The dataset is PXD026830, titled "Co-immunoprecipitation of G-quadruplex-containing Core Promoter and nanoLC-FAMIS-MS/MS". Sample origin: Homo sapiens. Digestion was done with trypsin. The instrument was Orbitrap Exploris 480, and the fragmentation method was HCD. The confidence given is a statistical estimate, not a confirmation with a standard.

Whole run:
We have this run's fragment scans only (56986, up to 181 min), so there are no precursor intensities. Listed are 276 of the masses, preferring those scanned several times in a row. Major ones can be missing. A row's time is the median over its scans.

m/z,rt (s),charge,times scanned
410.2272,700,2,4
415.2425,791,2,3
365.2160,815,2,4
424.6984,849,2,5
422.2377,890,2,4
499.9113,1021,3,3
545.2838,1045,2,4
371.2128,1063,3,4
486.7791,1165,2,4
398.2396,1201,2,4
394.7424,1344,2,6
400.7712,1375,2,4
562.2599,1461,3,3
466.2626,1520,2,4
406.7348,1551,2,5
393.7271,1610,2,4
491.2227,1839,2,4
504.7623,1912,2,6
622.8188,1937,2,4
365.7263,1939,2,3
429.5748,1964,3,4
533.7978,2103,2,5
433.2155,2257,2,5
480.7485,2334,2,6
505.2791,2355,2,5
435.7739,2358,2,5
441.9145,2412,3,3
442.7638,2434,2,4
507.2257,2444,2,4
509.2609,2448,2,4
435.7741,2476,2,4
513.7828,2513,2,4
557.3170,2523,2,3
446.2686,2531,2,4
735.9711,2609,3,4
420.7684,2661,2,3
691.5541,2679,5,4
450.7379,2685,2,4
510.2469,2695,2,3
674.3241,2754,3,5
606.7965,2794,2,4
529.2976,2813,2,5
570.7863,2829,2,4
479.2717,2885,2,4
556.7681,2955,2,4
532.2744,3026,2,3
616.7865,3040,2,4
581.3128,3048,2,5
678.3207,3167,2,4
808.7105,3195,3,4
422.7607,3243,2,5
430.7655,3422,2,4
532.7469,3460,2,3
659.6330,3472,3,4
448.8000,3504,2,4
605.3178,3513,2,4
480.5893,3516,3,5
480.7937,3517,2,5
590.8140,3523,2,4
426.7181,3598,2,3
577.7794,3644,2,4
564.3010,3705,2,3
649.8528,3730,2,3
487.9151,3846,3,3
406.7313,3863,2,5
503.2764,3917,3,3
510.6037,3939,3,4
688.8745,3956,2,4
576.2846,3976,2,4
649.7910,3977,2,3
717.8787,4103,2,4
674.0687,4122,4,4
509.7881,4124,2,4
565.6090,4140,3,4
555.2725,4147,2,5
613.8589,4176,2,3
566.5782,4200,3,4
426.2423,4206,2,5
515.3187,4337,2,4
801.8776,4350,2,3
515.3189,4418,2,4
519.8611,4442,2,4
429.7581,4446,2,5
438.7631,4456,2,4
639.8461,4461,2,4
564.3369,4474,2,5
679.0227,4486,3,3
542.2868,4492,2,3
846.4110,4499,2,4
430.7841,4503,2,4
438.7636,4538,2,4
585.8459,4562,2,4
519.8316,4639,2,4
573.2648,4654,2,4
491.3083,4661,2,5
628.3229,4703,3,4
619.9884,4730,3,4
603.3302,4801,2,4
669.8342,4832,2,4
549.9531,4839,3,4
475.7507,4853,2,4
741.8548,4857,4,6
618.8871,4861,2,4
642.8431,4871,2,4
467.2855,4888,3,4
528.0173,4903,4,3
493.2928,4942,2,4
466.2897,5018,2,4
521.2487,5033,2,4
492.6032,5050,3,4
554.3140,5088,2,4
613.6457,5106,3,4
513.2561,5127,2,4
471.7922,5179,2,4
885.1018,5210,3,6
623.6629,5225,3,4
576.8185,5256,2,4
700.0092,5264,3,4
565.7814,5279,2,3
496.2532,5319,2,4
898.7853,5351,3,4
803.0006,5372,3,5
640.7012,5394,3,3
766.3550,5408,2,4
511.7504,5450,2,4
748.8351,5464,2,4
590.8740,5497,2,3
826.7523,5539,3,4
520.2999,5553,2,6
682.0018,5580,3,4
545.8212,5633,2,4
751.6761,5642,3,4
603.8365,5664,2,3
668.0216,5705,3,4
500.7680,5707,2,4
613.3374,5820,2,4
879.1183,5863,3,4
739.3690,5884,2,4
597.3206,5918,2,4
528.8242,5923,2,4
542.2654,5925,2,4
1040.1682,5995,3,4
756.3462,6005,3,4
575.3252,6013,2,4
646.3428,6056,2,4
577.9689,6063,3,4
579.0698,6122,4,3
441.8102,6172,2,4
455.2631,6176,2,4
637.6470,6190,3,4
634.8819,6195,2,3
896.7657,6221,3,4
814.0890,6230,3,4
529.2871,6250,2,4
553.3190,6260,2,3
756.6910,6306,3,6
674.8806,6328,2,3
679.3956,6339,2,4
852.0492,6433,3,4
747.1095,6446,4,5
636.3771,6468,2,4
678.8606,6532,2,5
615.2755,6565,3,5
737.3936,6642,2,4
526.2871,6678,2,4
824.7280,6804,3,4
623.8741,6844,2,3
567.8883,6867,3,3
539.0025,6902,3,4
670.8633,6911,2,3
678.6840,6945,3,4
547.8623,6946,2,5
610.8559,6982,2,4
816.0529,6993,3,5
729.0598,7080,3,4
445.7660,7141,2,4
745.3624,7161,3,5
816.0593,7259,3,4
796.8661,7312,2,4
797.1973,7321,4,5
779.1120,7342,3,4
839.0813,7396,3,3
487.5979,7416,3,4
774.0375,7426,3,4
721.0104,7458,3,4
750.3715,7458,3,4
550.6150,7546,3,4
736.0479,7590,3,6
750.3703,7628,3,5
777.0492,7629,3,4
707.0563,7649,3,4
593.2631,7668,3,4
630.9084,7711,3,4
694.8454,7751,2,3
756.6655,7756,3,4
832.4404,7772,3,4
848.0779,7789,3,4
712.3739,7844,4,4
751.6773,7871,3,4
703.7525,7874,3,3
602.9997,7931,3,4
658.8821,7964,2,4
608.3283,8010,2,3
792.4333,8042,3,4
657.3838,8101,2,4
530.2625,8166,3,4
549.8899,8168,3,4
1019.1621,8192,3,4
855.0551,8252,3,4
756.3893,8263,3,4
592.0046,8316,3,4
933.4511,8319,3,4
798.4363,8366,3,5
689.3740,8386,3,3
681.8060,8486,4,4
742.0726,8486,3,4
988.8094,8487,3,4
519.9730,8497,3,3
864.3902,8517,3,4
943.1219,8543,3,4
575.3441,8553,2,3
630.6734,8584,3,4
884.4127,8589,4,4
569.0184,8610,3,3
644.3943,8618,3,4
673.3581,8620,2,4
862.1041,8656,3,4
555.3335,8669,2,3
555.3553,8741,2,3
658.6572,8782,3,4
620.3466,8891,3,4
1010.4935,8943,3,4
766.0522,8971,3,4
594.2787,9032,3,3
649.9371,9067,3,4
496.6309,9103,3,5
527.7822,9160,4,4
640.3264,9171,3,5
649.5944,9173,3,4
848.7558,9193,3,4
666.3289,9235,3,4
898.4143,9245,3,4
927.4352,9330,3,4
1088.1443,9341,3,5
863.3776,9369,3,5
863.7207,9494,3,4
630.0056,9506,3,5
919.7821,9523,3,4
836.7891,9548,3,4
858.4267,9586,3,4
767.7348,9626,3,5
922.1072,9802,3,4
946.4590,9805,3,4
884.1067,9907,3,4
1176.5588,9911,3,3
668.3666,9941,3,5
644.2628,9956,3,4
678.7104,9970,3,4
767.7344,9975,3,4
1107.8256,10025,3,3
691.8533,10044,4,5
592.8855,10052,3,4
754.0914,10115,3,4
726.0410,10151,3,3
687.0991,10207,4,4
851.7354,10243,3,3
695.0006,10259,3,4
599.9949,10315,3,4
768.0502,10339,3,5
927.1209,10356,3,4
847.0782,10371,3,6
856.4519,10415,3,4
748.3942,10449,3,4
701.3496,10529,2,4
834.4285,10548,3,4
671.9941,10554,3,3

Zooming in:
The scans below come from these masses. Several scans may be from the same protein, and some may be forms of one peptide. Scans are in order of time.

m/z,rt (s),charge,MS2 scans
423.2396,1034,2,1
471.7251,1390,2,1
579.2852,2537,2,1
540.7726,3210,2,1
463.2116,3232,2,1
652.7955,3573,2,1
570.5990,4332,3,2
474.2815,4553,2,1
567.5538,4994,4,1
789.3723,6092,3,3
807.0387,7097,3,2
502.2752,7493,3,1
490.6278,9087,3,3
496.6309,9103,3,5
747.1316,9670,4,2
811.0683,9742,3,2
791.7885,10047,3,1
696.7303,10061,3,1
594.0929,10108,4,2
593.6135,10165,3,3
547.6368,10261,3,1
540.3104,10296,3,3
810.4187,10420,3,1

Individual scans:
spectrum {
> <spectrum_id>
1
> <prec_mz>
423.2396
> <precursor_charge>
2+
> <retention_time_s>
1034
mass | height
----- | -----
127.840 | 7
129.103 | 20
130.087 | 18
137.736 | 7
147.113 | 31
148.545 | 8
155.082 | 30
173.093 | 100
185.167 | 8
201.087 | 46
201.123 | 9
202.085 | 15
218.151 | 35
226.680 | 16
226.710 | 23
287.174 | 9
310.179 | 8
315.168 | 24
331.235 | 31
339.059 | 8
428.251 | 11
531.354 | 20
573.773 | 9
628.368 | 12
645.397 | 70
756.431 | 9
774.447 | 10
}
Matched peaks:
- 147.113: y(1) +K
- 218.151: y(2) +A
- 331.235: y(3) +L
- 531.354: y(5) +SL
- 645.397: y(6) +N
- 774.447: y(7) +E
- 201.087: b(2) +AE
- 129.103: y(1)-H2O
- 130.087: y(1)-NH3
- 201.123: y(2)-NH3
- 628.368: y(6)-NH3
- 756.431: y(7)-H2O
- 173.093: a(2)
- 202.085: internal NS
- 315.168: internal NSL
- 428.251: internal NSLL
Leading candidate: AENSLLAK
Certainty: 0.99

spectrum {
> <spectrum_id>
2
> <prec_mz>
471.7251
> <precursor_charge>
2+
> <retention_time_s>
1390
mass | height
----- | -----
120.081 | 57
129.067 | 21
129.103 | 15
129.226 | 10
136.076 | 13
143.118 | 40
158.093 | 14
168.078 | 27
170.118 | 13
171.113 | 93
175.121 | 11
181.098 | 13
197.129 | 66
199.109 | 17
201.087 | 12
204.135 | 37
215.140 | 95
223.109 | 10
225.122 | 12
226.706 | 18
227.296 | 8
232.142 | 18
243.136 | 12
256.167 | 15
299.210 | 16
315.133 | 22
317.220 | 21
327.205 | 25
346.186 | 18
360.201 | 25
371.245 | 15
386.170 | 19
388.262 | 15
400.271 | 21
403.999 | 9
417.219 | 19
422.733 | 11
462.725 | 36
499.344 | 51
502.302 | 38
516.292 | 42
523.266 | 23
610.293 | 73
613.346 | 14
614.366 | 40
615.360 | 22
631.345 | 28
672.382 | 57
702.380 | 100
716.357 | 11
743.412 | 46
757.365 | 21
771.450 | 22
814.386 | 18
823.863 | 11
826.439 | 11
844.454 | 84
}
Matched peaks:
- 175.121: y(1) +R
- 232.142: y(2) +G
- 360.201: y(3) +Q
- 523.266: y(4) +Y
- 610.293: y(5) +S
- 757.365: y(6) +F
- 814.386: y(7) +G
- 168.078: b(2)-H2O
- 158.093: a(2)
- 462.725: precursor-H2O++
- 120.081: Imm-F
- 136.076: Imm-Y
Leading candidate: QGFSYQGR
Certainty: 0.99
Apparently also in the isolation window: AVVGVVAGGGR/2 at m/z 471.28, with b(2) 171.113, b(4) 327.205, y(4) 346.186, y(5) 417.219, y(6) 516.292, y(7) 615.360, y(8) 672.382, y(9) 771.450

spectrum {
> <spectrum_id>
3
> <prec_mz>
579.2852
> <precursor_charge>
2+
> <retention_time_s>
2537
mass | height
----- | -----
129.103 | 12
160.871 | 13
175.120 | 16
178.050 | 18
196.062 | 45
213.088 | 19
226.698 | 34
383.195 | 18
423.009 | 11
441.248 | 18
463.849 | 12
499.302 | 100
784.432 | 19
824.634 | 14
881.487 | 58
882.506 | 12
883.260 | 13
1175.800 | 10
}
Matched peaks:
- 175.120: y(1) +R
- 499.302: y(4) +PNL
- 784.432: y(7) +GLD
- 881.487: y(8) +P
- 441.248: y(8)++
- 213.088: b(2)-CH4SO
- 383.195: internal PGLD
Leading candidate: EM[+15.9949]PGLDPNLR
Certainty: 0.90

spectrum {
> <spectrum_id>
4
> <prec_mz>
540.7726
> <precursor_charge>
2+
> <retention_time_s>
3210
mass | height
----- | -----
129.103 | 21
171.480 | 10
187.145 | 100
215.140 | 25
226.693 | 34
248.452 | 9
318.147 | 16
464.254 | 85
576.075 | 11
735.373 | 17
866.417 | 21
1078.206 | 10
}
Matched peaks:
- 464.254: y(4)
- 735.373: y(7) +GVD
- 866.417: y(8) +M
- 215.140: b(2) +TL
- 129.103: y(1)-H2O
- 187.145: a(2)
- 318.147: internal PGY
Leading candidate: TLMGVDPGYK
Certainty: 0.90

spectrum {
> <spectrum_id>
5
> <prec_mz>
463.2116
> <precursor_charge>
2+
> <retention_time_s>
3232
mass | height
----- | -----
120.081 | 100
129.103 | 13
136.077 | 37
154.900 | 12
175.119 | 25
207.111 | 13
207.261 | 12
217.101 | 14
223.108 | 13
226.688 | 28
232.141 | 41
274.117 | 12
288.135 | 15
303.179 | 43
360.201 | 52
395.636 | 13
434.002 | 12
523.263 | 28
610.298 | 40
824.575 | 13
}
Against scan 2, the neutral mass is about 17.03 Da lighter. The peaks in common include scan 2's y(1), y(2), y(3), y(4) and y(5).
Matched peaks:
- 175.119: y(1) +R
- 232.141: y(2) +G
- 360.201: y(3) +Q
- 523.263: y(4) +Y
- 610.298: y(5) +S
- 288.135: a(3)
- 120.081: Imm-F
- 136.077: Imm-Y
Leading candidate: [-17.0265]-QGFSYQGR
Certainty: 0.99

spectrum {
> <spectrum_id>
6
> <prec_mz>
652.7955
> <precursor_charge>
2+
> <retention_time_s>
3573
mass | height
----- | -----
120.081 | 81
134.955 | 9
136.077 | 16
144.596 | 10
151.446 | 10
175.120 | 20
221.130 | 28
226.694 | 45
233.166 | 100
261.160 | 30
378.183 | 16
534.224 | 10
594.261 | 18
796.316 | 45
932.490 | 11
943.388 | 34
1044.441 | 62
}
Matched peaks:
- 378.183: y(3) +C[+57.0215]AK
- 594.261: y(5) +SE
- 796.316: y(7) +SD
- 943.388: y(8) +F
- 1044.441: y(9) +T
- 261.160: b(2) +FI
- 233.166: a(2)
- 120.081: Imm-F
Leading candidate: FITFSDSEC[+57.0215]AK
Certainty: 0.99

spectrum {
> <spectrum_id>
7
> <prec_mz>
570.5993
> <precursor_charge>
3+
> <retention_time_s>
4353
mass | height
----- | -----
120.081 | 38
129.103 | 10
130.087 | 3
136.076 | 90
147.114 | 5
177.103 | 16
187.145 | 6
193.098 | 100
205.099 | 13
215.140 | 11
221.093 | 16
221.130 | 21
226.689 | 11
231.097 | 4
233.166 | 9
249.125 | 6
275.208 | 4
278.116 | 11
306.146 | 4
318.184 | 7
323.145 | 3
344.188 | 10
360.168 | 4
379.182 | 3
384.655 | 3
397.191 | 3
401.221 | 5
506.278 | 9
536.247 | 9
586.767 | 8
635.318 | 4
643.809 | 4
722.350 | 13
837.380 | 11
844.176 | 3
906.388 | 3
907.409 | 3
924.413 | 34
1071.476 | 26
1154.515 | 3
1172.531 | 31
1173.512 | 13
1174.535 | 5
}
Matched peaks:
- 147.114: y(1) +K
- 275.208: y(2) +K
- 506.278: y(4) +C[+57.0215]A
- 635.318: y(5) +E
- 722.350: y(6) +S
- 837.380: y(7) +D
- 924.413: y(8) +S
- 1071.476: y(9) +F
- 536.247: y(9)++
- 1172.531: y(10) +T
- 586.767: y(10)++
- 221.093: b(2) +GY
- 278.116: b(3) +G
- 129.103: y(1)-H2O
- 130.087: y(1)-NH3
- 906.388: y(8)-H2O
- 1154.515: y(10)-H2O
- 193.098: a(2)
- 177.103: internal GF-CO
- 187.145: internal IT-CO
- 205.099: internal GF
- 215.140: internal IT
- 221.130: internal TF-CO
- 249.125: internal TF
- 318.184: internal GFI
- 120.081: Imm-F
- 136.076: Imm-Y
Leading candidate: GYGFITFSDSEC[+57.0215]AKK
Certainty: 0.99

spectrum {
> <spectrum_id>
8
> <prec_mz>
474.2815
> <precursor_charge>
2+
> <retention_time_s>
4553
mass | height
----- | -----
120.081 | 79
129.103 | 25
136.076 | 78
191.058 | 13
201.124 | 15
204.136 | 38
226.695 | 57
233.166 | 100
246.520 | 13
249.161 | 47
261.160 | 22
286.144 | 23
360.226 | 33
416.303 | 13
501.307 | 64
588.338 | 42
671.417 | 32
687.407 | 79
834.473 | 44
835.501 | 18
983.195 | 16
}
Matched peaks:
- 204.136: y(2) +GK
- 687.407: y(7)
- 834.473: y(8) +F
- 261.160: b(2) +IF
- 360.226: b(3) +V
- 588.338: b(5) +DI
- 129.103: y(1)-H2O
- 233.166: a(2)
- 120.081: Imm-F
Leading candidate: IFVDIGVGK
Certainty: 0.99

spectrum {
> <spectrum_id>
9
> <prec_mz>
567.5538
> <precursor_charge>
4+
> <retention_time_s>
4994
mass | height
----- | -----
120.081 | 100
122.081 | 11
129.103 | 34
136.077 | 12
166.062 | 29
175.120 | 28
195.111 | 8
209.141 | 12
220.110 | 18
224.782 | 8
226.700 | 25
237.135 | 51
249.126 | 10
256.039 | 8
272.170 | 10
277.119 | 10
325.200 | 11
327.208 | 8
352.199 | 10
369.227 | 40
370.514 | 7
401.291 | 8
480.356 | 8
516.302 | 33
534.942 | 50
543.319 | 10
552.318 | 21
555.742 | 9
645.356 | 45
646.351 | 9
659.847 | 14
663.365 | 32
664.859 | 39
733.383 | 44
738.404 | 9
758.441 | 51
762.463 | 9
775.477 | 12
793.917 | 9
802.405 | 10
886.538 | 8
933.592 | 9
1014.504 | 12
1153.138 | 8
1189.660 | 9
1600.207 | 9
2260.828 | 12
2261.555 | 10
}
Matched peaks: none made
Leading candidate: not identified

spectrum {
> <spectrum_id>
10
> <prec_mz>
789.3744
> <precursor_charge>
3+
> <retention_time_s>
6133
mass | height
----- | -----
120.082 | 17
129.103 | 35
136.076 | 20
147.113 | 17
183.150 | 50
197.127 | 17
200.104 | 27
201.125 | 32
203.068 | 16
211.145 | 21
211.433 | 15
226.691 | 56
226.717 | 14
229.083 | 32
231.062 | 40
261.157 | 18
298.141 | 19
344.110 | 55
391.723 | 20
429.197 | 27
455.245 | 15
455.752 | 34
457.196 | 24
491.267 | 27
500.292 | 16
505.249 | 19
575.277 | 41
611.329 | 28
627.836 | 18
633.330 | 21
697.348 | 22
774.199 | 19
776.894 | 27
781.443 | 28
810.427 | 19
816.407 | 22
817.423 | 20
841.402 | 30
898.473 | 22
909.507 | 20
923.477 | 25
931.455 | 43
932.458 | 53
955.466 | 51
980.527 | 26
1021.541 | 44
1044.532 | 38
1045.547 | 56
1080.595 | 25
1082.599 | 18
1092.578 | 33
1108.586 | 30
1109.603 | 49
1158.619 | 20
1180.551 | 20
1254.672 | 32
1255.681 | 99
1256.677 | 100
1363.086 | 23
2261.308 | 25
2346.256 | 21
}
Matched peaks:
- 147.113: y(1) +K
- 261.157: y(2) +N
- 633.330: y(5) +KDE
- 1021.541: y(8) +PYK
- 1092.578: y(9) +A
- 776.894: y(13)++
- 841.402: y(14)++ +E
- 955.466: y(16)++ +DI
- 229.083: b(2) +[+42.0106]-AD
- 344.110: b(3) +D
- 457.196: b(4) +I
- 931.455: b(16)++
- 129.103: y(1)-H2O
- 923.477: y(16)-CH4SO++
- 429.197: a(4)
- 298.141: internal EAP
- 136.076: Imm-Y
Leading candidate: [+42.0106]-ADDIDIEAM[+15.9949]LEAPYKKDENK
Certainty: 0.99
Apparently also in the isolation window: VGRPSNIGQAQPIIDQLAEEAR/3 at m/z 788.09, with b(6) 611.329, b(10) 980.527, y(9) 1044.532, b(11) 1108.586, y(11) 1254.672

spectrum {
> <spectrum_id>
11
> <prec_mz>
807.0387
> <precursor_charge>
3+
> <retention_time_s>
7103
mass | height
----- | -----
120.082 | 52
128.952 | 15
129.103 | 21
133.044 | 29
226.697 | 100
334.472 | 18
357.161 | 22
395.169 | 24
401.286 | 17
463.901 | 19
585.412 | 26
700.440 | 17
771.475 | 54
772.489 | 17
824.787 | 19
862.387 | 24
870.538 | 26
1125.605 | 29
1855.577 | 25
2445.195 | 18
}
Matched peaks:
- 401.286: y(3) +ILR
- 585.412: y(5) +AL
- 700.440: y(6) +D
- 771.475: y(7) +A
- 870.538: y(8) +V
- 395.169: b(4)
- 120.082: Imm-F
- 133.044: Imm-C(cam)
Leading candidate: DAAHPSEATFSC[+57.0215]DC[+57.0215]VADALILR
Certainty: 0.90

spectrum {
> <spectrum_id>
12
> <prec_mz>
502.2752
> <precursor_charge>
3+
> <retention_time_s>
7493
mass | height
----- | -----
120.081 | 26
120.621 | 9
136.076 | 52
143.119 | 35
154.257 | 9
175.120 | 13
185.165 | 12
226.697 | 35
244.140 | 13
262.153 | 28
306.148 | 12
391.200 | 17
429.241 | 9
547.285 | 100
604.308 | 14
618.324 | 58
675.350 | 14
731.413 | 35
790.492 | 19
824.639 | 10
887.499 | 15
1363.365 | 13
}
Matched peaks:
- 175.120: y(1) +R
- 262.153: y(2) +S
- 391.200: y(3) +E
- 731.413: y(7)
- 547.285: b(6)
- 618.324: b(7) +A
- 675.350: b(8) +G
- 887.499: b(10) +VL
- 244.140: y(2)-H2O
- 143.119: a(2)
- 306.148: internal YAA
- 136.076: Imm-Y
Leading candidate: GLYAAAAGVLAGVESR
Certainty: 0.99

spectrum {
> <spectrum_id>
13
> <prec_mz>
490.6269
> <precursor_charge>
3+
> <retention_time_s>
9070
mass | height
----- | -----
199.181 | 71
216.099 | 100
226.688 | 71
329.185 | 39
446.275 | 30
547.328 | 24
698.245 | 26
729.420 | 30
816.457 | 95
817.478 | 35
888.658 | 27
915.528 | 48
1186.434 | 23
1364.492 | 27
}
Matched peaks:
- 446.275: y(4)
- 547.328: y(5) +T
- 729.420: y(7) +S[-18.0106]I
- 816.457: y(8) +S
- 915.528: y(9) +V
- 199.181: a(2)
- 216.099: internal SQ
- 329.185: internal ISQ
Leading candidate: LISQIVSS[-18.0106]ITASLR
Certainty: 0.35

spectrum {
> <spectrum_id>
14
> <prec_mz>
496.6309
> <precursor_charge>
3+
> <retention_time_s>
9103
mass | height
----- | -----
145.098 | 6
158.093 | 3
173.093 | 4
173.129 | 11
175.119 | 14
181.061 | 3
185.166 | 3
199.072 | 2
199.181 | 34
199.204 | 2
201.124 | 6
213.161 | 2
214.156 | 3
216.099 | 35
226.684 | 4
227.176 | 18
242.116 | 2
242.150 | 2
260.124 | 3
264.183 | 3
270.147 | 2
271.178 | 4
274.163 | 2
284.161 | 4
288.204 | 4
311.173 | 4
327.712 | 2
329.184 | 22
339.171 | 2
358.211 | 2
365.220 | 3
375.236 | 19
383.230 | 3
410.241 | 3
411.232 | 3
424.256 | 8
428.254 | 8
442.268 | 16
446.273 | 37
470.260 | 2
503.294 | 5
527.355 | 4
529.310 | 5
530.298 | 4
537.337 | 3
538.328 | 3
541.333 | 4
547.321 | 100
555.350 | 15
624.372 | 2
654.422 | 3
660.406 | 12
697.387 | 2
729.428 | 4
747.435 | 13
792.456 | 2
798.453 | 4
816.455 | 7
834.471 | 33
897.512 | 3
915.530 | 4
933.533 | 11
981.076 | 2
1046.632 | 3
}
Matched peaks:
- 175.119: y(1) +R
- 288.204: y(2) +L
- 375.236: y(3) +S
- 446.273: y(4) +A
- 547.321: y(5) +T
- 274.163: y(5)++
- 660.406: y(6) +I
- 747.435: y(7) +S
- 834.471: y(8) +S
- 933.533: y(9) +V
- 1046.632: y(10) +I
- 227.176: b(2) +LI
- 442.268: b(4) +SQ
- 555.350: b(5) +I
- 654.422: b(6) +V
- 158.093: y(1)-NH3
- 271.178: y(2)-NH3
- 358.211: y(3)-NH3
- 529.310: y(5)-H2O
- 530.298: y(5)-NH3
- 729.428: y(7)-H2O
- 365.220: y(7)-H2O++
- 816.455: y(8)-H2O
- 915.530: y(9)-H2O
- 424.256: b(4)-H2O
- 537.337: b(5)-H2O
- 538.328: b(5)-NH3
- 199.181: a(2)
- 527.355: a(5)
- 145.098: internal TA-CO
- 173.093: internal TA
- 173.129: internal IS-CO
- 185.166: internal IV-CO
- 201.124: internal IS
- 213.161: internal IV
- 214.156: internal QI-CO
- 216.099: internal SQ
- 242.116: internal TAS-H2O
- 242.150: internal QI
- 260.124: internal TAS
- 311.173: internal ISQ-H2O
- 329.184: internal ISQ
- 428.254: internal SQIV
Leading candidate: LISQIVSSITASLR
Certainty: 0.99

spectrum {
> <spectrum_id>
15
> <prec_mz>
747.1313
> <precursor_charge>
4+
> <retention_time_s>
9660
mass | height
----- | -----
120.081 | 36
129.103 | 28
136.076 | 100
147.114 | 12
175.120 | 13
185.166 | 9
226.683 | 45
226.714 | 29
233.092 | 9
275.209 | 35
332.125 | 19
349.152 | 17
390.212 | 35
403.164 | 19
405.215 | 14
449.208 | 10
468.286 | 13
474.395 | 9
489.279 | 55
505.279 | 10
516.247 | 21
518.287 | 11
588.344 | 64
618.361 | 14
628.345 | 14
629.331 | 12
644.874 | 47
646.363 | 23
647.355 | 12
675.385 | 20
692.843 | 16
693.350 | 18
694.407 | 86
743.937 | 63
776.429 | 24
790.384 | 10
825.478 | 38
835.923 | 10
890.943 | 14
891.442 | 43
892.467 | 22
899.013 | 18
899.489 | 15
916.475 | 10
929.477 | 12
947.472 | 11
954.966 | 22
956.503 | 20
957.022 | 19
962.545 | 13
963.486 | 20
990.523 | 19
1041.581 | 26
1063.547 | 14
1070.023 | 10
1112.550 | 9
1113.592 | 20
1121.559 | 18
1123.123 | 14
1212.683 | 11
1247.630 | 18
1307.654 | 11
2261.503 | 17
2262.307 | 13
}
Matched peaks:
- 175.120: y(1) +R
- 390.212: y(3) +SQ
- 489.279: y(4) +V
- 588.344: y(5) +V
- 675.385: y(6) +S
- 776.429: y(7) +T
- 891.442: y(8) +D
- 990.523: y(9) +V
- 1247.630: y(11) +EQ
- 692.843: y(12)++ +H
- 963.486: y(16)++
- 349.152: b(3) +QGY
- 646.363: b(6) +ALL
- 947.472: b(9) +VSD
- 890.943: y(15)-NH3++
- 954.966: y(16)-NH3++
- 1112.550: y(19)-NH3++
- 332.125: b(3)-NH3
- 403.164: b(4)-NH3
- 516.247: b(5)-NH3
- 628.345: b(6)-H2O
- 629.331: b(6)-NH3
- 929.477: b(9)-H2O
- 618.361: a(6)
- 405.215: internal GYAL
- 136.076: Imm-Y
- 693.350: y(12)++ M+1
Leading candidate: QGYALLVSDLQQVWHEQVDTSVVSQR
Certainty: 0.99

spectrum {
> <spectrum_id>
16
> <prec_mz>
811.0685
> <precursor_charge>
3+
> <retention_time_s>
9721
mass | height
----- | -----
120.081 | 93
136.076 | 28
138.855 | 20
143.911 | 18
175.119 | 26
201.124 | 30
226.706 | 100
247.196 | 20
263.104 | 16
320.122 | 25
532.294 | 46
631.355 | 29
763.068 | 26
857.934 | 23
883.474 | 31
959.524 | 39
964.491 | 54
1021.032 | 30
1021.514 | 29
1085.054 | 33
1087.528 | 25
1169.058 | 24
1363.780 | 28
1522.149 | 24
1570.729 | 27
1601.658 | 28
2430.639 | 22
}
Matched peaks:
- 175.119: y(1) +R
- 532.294: y(4) +PYP
- 631.355: y(5) +V
- 959.524: y(8) +TNL
- 857.934: y(14)++
- 964.491: y(16)++ +NV
- 1021.032: y(17)++ +L
- 1085.054: y(19)++ +GA
- 263.104: b(2) +FD
- 320.122: b(3) +G
- 120.081: Imm-F
- 136.076: Imm-Y
Leading candidate: FDGALNVDLTEFQTNLVPYPR with a sodium ion in place of a proton (+21.982 Da) (unlocalised)
Certainty: 0.40

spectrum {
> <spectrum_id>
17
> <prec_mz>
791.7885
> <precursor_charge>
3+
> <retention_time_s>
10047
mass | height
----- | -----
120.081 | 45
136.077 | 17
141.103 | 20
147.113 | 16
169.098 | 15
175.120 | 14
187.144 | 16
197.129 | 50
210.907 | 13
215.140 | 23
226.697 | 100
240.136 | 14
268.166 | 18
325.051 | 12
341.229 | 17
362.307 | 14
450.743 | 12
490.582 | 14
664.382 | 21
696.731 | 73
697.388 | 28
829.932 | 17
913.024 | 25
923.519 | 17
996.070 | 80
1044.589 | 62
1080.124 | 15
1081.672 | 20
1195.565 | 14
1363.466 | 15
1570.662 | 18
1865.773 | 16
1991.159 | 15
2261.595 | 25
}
Matched peaks:
- 147.113: y(1) +K
- 187.144: y(3)++ +LL
- 1081.672: y(9)
- 1991.159: y(17)
- 996.070: y(17)++
- 1044.589: y(18)++ +P
- 696.731: y(18)+++
- 1080.124: y(19)++ +A
- 215.140: b(2) +LT
- 197.129: b(2)-H2O
- 268.166: b(3)-H2O
- 141.103: internal AP-CO
- 169.098: internal AP
- 240.136: internal PAA
- 120.081: Imm-F
Leading candidate: LTAPPAAFLC[+57.0215]HLDNLLRPLLK
Certainty: 0.90

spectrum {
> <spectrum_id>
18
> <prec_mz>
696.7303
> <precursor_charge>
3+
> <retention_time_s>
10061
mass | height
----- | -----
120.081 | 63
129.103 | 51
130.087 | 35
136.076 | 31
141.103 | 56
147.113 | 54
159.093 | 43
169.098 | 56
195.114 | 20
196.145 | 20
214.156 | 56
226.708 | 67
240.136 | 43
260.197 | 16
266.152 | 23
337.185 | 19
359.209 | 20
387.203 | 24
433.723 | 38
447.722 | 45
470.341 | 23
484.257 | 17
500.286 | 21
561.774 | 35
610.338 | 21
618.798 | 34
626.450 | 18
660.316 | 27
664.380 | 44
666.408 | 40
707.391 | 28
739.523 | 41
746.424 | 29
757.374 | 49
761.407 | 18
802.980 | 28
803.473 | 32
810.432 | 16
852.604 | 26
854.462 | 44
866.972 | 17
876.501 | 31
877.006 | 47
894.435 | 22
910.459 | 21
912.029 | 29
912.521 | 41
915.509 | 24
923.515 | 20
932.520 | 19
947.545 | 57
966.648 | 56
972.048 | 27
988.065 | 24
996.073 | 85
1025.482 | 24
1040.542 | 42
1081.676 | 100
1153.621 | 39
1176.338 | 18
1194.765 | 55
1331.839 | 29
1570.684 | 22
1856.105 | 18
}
Against scan 17, the neutral mass is about 285.17 Da lighter. The peaks in common include scan 17's y(1), y(9) and y(17)++.
Matched peaks:
- 147.113: y(1) +K
- 260.197: y(2) +L
- 470.341: y(4) +PL
- 739.523: y(6) +LR
- 852.604: y(7) +L
- 966.648: y(8) +N
- 1081.676: y(9) +D
- 1194.765: y(10) +L
- 1331.839: y(11) +H
- 666.408: y(11)++
- 746.424: y(12)++ +C[+57.0215]
- 802.980: y(13)++ +L
- 876.501: y(14)++ +F
- 912.029: y(15)++ +A
- 947.545: y(16)++ +A
- 996.073: y(17)++ +P
- 664.380: y(17)+++
- 195.114: b(2) +PP
- 266.152: b(3) +A
- 337.185: b(4) +A
- 484.257: b(5) +F
- 757.374: b(7) +LC[+57.0215]
- 894.435: b(8) +H
- 447.722: b(8)++
- 561.774: b(10)++ +LD
- 618.798: b(11)++ +N
- 129.103: y(1)-H2O
- 130.087: y(1)-NH3
- 141.103: internal PA-CO
- 169.098: internal PA
- 240.136: internal PAA
- 387.203: internal PAAF
- 500.286: internal PAAFL
- 660.316: internal PAAFLC[+57.0215]
- 120.081: Imm-F
- 877.006: y(14)++ M+1
Leading candidate: PPAAFLC[+57.0215]HLDNLLRPLLK
Certainty: 0.99

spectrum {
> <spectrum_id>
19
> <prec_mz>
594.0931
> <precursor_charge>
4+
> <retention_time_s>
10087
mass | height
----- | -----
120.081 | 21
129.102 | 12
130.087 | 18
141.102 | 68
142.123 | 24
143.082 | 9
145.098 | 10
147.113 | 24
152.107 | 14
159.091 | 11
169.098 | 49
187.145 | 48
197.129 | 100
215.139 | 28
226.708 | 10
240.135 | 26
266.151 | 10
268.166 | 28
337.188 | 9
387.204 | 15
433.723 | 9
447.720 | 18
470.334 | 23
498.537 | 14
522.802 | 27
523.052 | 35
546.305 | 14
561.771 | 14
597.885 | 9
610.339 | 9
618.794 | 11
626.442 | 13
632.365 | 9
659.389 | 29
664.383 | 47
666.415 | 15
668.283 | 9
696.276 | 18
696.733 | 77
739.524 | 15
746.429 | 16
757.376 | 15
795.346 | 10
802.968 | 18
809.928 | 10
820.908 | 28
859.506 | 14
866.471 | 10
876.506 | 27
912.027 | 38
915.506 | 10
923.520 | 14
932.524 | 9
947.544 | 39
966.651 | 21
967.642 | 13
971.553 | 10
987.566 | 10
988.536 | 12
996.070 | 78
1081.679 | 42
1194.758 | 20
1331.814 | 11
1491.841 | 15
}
Same neutral mass as scan 17, in a different charge state. The peaks in common include scan 17's b(2), y(1), y(3)++, y(9), y(17)++ and y(18)+++.
Matched peaks:
- 147.113: y(1) +K
- 187.145: y(3)++ +LL
- 470.334: y(4) +P
- 626.442: y(5) +R
- 739.524: y(6) +L
- 966.651: y(8) +NL
- 1081.679: y(9) +D
- 1194.758: y(10) +L
- 597.885: y(10)++
- 1331.814: y(11) +H
- 666.415: y(11)++
- 1491.841: y(12) +C[+57.0215]
- 746.429: y(12)++
- 802.968: y(13)++ +L
- 876.506: y(14)++ +F
- 912.027: y(15)++ +A
- 947.544: y(16)++ +A
- 996.070: y(17)++ +P
- 664.383: y(17)+++
- 696.733: y(18)+++ +P
- 522.802: y(18)++++
- 215.139: b(2) +LT
- 129.102: y(1)-H2O
- 130.087: y(1)-NH3
- 987.566: y(17)-NH3++
- 197.129: b(2)-H2O
- 268.166: b(3)-H2O
- 141.102: internal AP-CO
- 143.082: internal AA
- 169.098: internal AP
- 240.135: internal PAA
- 266.151: internal APP
- 337.188: internal APPA
- 387.204: internal PAAF
- 120.081: Imm-F
- 523.052: y(18)++++ M+1
Leading candidate: LTAPPAAFLC[+57.0215]HLDNLLRPLLK
Certainty: 0.99

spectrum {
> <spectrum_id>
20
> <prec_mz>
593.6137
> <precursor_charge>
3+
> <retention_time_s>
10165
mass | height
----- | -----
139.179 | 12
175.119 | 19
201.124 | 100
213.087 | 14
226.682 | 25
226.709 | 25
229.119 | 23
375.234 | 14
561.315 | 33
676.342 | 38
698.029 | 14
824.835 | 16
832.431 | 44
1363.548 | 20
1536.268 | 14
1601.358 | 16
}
Matched peaks:
- 175.119: y(1) +R
- 375.234: y(3) +SL
- 561.315: y(4) +W
- 676.342: y(5) +D
- 832.431: y(7) +GV
- 229.119: b(2) +DL
- 201.124: a(2)
Leading candidate: DLEEALEM[+15.9949]GVDWSLR
Certainty: 0.90

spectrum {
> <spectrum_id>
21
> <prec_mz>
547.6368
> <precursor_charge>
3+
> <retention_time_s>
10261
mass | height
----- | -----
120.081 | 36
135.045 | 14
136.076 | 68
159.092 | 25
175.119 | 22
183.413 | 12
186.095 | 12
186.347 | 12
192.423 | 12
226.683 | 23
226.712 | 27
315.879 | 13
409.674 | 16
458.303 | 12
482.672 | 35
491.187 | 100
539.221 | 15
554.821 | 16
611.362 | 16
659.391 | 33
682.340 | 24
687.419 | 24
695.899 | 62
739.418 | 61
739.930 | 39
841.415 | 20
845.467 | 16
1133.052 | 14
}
Matched peaks:
- 175.119: y(1) +R
- 458.303: y(4) +GLL
- 687.419: y(7) +ASA
- 695.899: y(14)++
- 739.418: y(15)++ +S
- 841.415: b(8)
- 136.076: Imm-Y
Leading candidate: YSAVLDAVIASAGLLR with a sodium ion in place of a proton (+21.982 Da); the site is not settled
Certainty: 0.40

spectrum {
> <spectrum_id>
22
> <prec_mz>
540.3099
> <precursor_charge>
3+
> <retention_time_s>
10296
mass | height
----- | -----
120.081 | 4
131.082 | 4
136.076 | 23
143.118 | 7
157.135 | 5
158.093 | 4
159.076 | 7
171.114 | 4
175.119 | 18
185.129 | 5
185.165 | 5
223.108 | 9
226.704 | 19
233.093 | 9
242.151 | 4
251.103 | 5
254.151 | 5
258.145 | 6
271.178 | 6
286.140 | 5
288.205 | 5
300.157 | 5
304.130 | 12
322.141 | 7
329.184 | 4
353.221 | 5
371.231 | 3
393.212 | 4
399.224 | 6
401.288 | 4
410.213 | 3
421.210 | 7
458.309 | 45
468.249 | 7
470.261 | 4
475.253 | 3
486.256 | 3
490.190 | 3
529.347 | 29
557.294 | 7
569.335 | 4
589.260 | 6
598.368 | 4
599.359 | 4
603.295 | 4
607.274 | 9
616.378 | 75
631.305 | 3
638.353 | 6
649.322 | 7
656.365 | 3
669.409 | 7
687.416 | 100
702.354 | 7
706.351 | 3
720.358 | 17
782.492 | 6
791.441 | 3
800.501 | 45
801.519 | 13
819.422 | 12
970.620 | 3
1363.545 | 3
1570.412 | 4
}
Matched peaks:
- 175.119: y(1) +R
- 288.205: y(2) +L
- 401.288: y(3) +L
- 458.309: y(4) +G
- 529.347: y(5) +A
- 616.378: y(6) +S
- 687.416: y(7) +A
- 800.501: y(8) +I
- 251.103: b(2) +YS
- 322.141: b(3) +A
- 421.210: b(4) +V
- 649.322: b(6) +LD
- 720.358: b(7) +A
- 819.422: b(8) +V
- 158.093: y(1)-NH3
- 271.178: y(2)-NH3
- 598.368: y(6)-H2O
- 669.409: y(7)-H2O
- 782.492: y(8)-H2O
- 233.093: b(2)-H2O
- 304.130: b(3)-H2O
- 631.305: b(6)-H2O
- 702.354: b(7)-H2O
- 223.108: a(2)
- 393.212: a(4)
- 131.082: internal SA-CO
- 143.118: internal AV-CO
- 157.135: internal IA-CO
- 159.076: internal SA
- 171.114: internal AV
- 185.129: internal IA
- 242.151: internal AGL
- 258.145: internal SAV
- 286.140: internal DAV
- 300.157: internal LDA
- 329.184: internal SAGL
- 371.231: internal SAVL
- 399.224: internal AVLD
- 136.076: Imm-Y
Leading candidate: YSAVLDAVIASAGLLR
Certainty: 0.99

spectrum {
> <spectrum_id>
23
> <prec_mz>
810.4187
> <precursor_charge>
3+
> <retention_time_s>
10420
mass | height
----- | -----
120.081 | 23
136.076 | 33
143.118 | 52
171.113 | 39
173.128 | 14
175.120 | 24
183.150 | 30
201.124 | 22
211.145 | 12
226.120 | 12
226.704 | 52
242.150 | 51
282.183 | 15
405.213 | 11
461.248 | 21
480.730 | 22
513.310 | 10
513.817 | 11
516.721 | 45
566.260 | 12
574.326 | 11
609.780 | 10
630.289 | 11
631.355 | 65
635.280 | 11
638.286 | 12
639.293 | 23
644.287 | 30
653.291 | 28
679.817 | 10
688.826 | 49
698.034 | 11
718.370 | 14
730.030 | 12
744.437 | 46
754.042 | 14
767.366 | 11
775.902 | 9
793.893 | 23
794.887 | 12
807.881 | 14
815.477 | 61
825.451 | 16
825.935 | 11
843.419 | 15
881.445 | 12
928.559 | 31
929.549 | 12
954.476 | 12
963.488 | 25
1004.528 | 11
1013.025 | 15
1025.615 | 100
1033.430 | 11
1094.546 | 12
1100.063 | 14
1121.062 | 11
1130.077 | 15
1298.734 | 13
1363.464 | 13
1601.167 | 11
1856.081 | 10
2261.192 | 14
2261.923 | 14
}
Matched peaks:
- 175.120: y(1) +R
- 461.248: y(4) +TGQ
- 574.326: y(5) +L
- 631.355: y(6) +G
- 744.437: y(7) +I
- 815.477: y(8) +A
- 928.559: y(9) +L
- 1025.615: y(10) +P
- 513.310: y(10)++
- 1298.734: y(13) +SSV
- 775.902: y(15)++ +D[+37.9559]V
- 963.488: y(18)++ +EFV
- 1013.025: y(19)++ +V
- 1094.546: y(20)++ +Y
- 1130.077: y(21)++ +A
- 171.113: b(2) +GI
- 242.150: b(3) +A
- 405.213: b(4) +Y
- 954.476: y(18)-H2O++
- 1121.062: y(21)-H2O++
- 143.118: a(2)
- 183.150: internal PL-CO
- 211.145: internal PL
- 282.183: internal PLA
- 120.081: Imm-F
- 136.076: Imm-Y
Leading candidate: GIAYVEFVDVSSVPLAIGLTGQR with a potassium ion in place of a proton (+37.956 Da) (unlocalised)
Certainty: 0.90

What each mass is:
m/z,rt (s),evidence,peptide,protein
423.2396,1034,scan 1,AENSLLAK,NHEJ1
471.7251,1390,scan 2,QGFSYQGR,NSUN5
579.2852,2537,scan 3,EM[+15.9949]PGLDPNLR,SRBD1
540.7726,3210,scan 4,TLMGVDPGYK,SRBD1
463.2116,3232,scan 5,[-17.0265]-QGFSYQGR,NSUN5
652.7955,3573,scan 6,FITFSDSEC[+57.0215]AK,RBM39
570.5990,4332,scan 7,GYGFITFSDSEC[+57.0215]AKK,RBM39
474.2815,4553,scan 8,IFVDIGVGK,SRBD1
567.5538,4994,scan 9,unlabelled,-
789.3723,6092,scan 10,[+42.0106]-ADDIDIEAM[+15.9949]LEAPYKKDENK,RBM39
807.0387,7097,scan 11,DAAHPSEATFSC[+57.0215]DC[+57.0215]VADALILR,NHEJ1
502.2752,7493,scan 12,GLYAAAAGVLAGVESR,NSUN5
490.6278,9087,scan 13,LISQIVSS[-18.0106]ITASLR (only a guess),"TUBA1B (or a close relative), if the peptide is right"
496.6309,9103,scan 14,LISQIVSSITASLR,TUBA1B (or a close relative)
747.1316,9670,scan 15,QGYALLVSDLQQVWHEQVDTSVVSQR,NHEJ1
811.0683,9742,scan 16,FDGALNVDLTEFQTNLVPYPR with a sodium ion in place of a proton (+21.982 Da) (unlocalised) (only a guess),"TUBA1B (or a close relative), if the peptide is right"
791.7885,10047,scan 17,LTAPPAAFLC[+57.0215]HLDNLLRPLLK,NHEJ1
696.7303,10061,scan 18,PPAAFLC[+57.0215]HLDNLLRPLLK,NHEJ1
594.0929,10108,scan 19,LTAPPAAFLC[+57.0215]HLDNLLRPLLK,NHEJ1
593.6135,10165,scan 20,DLEEALEM[+15.9949]GVDWSLR,RTCB
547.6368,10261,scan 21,"YSAVLDAVIASAGLLR plus a sodium ion in place of a proton (+21.982 Da), site not determined (only a guess)","NSUN5, if the peptide is right"
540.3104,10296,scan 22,YSAVLDAVIASAGLLR,NSUN5
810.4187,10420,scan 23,GIAYVEFVDVSSVPLAIGLTGQR with a potassium ion in place of a proton (+37.956 Da) (unlocalised),RBM39

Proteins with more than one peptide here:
- Scans 1, 11, 15, 17, 18 and 19: 5 peptides of Non-homologous end-joining factor 1 (NHEJ1, Q9H9Q4). These scans cover residues 19-26, 32-57 and 65-107 of its 299 residues.
- Scans 2, 5, 12 and 22: 3 peptides of 28S rRNA (cytosine-C(5))-methyltransferase (NSUN5, Q96P11). These scans cover residues 2-17, 46-61 and 157-164 of its 429 residues. Scan 21 may belong here too.
- Scans 3, 4 and 8: 3 peptides of S1 RNA-binding domain-containing protein 1 (SRBD1, Q8N5C6). These scans cover residues 538-547, 644-653 and 934-942 of its 995 residues.
- Scans 6, 7, 10 and 23: 4 peptides of RNA-binding protein 39 (RBM39, Q14498). These scans cover residues 2-21, 195-217 and 292-306 of its 530 residues.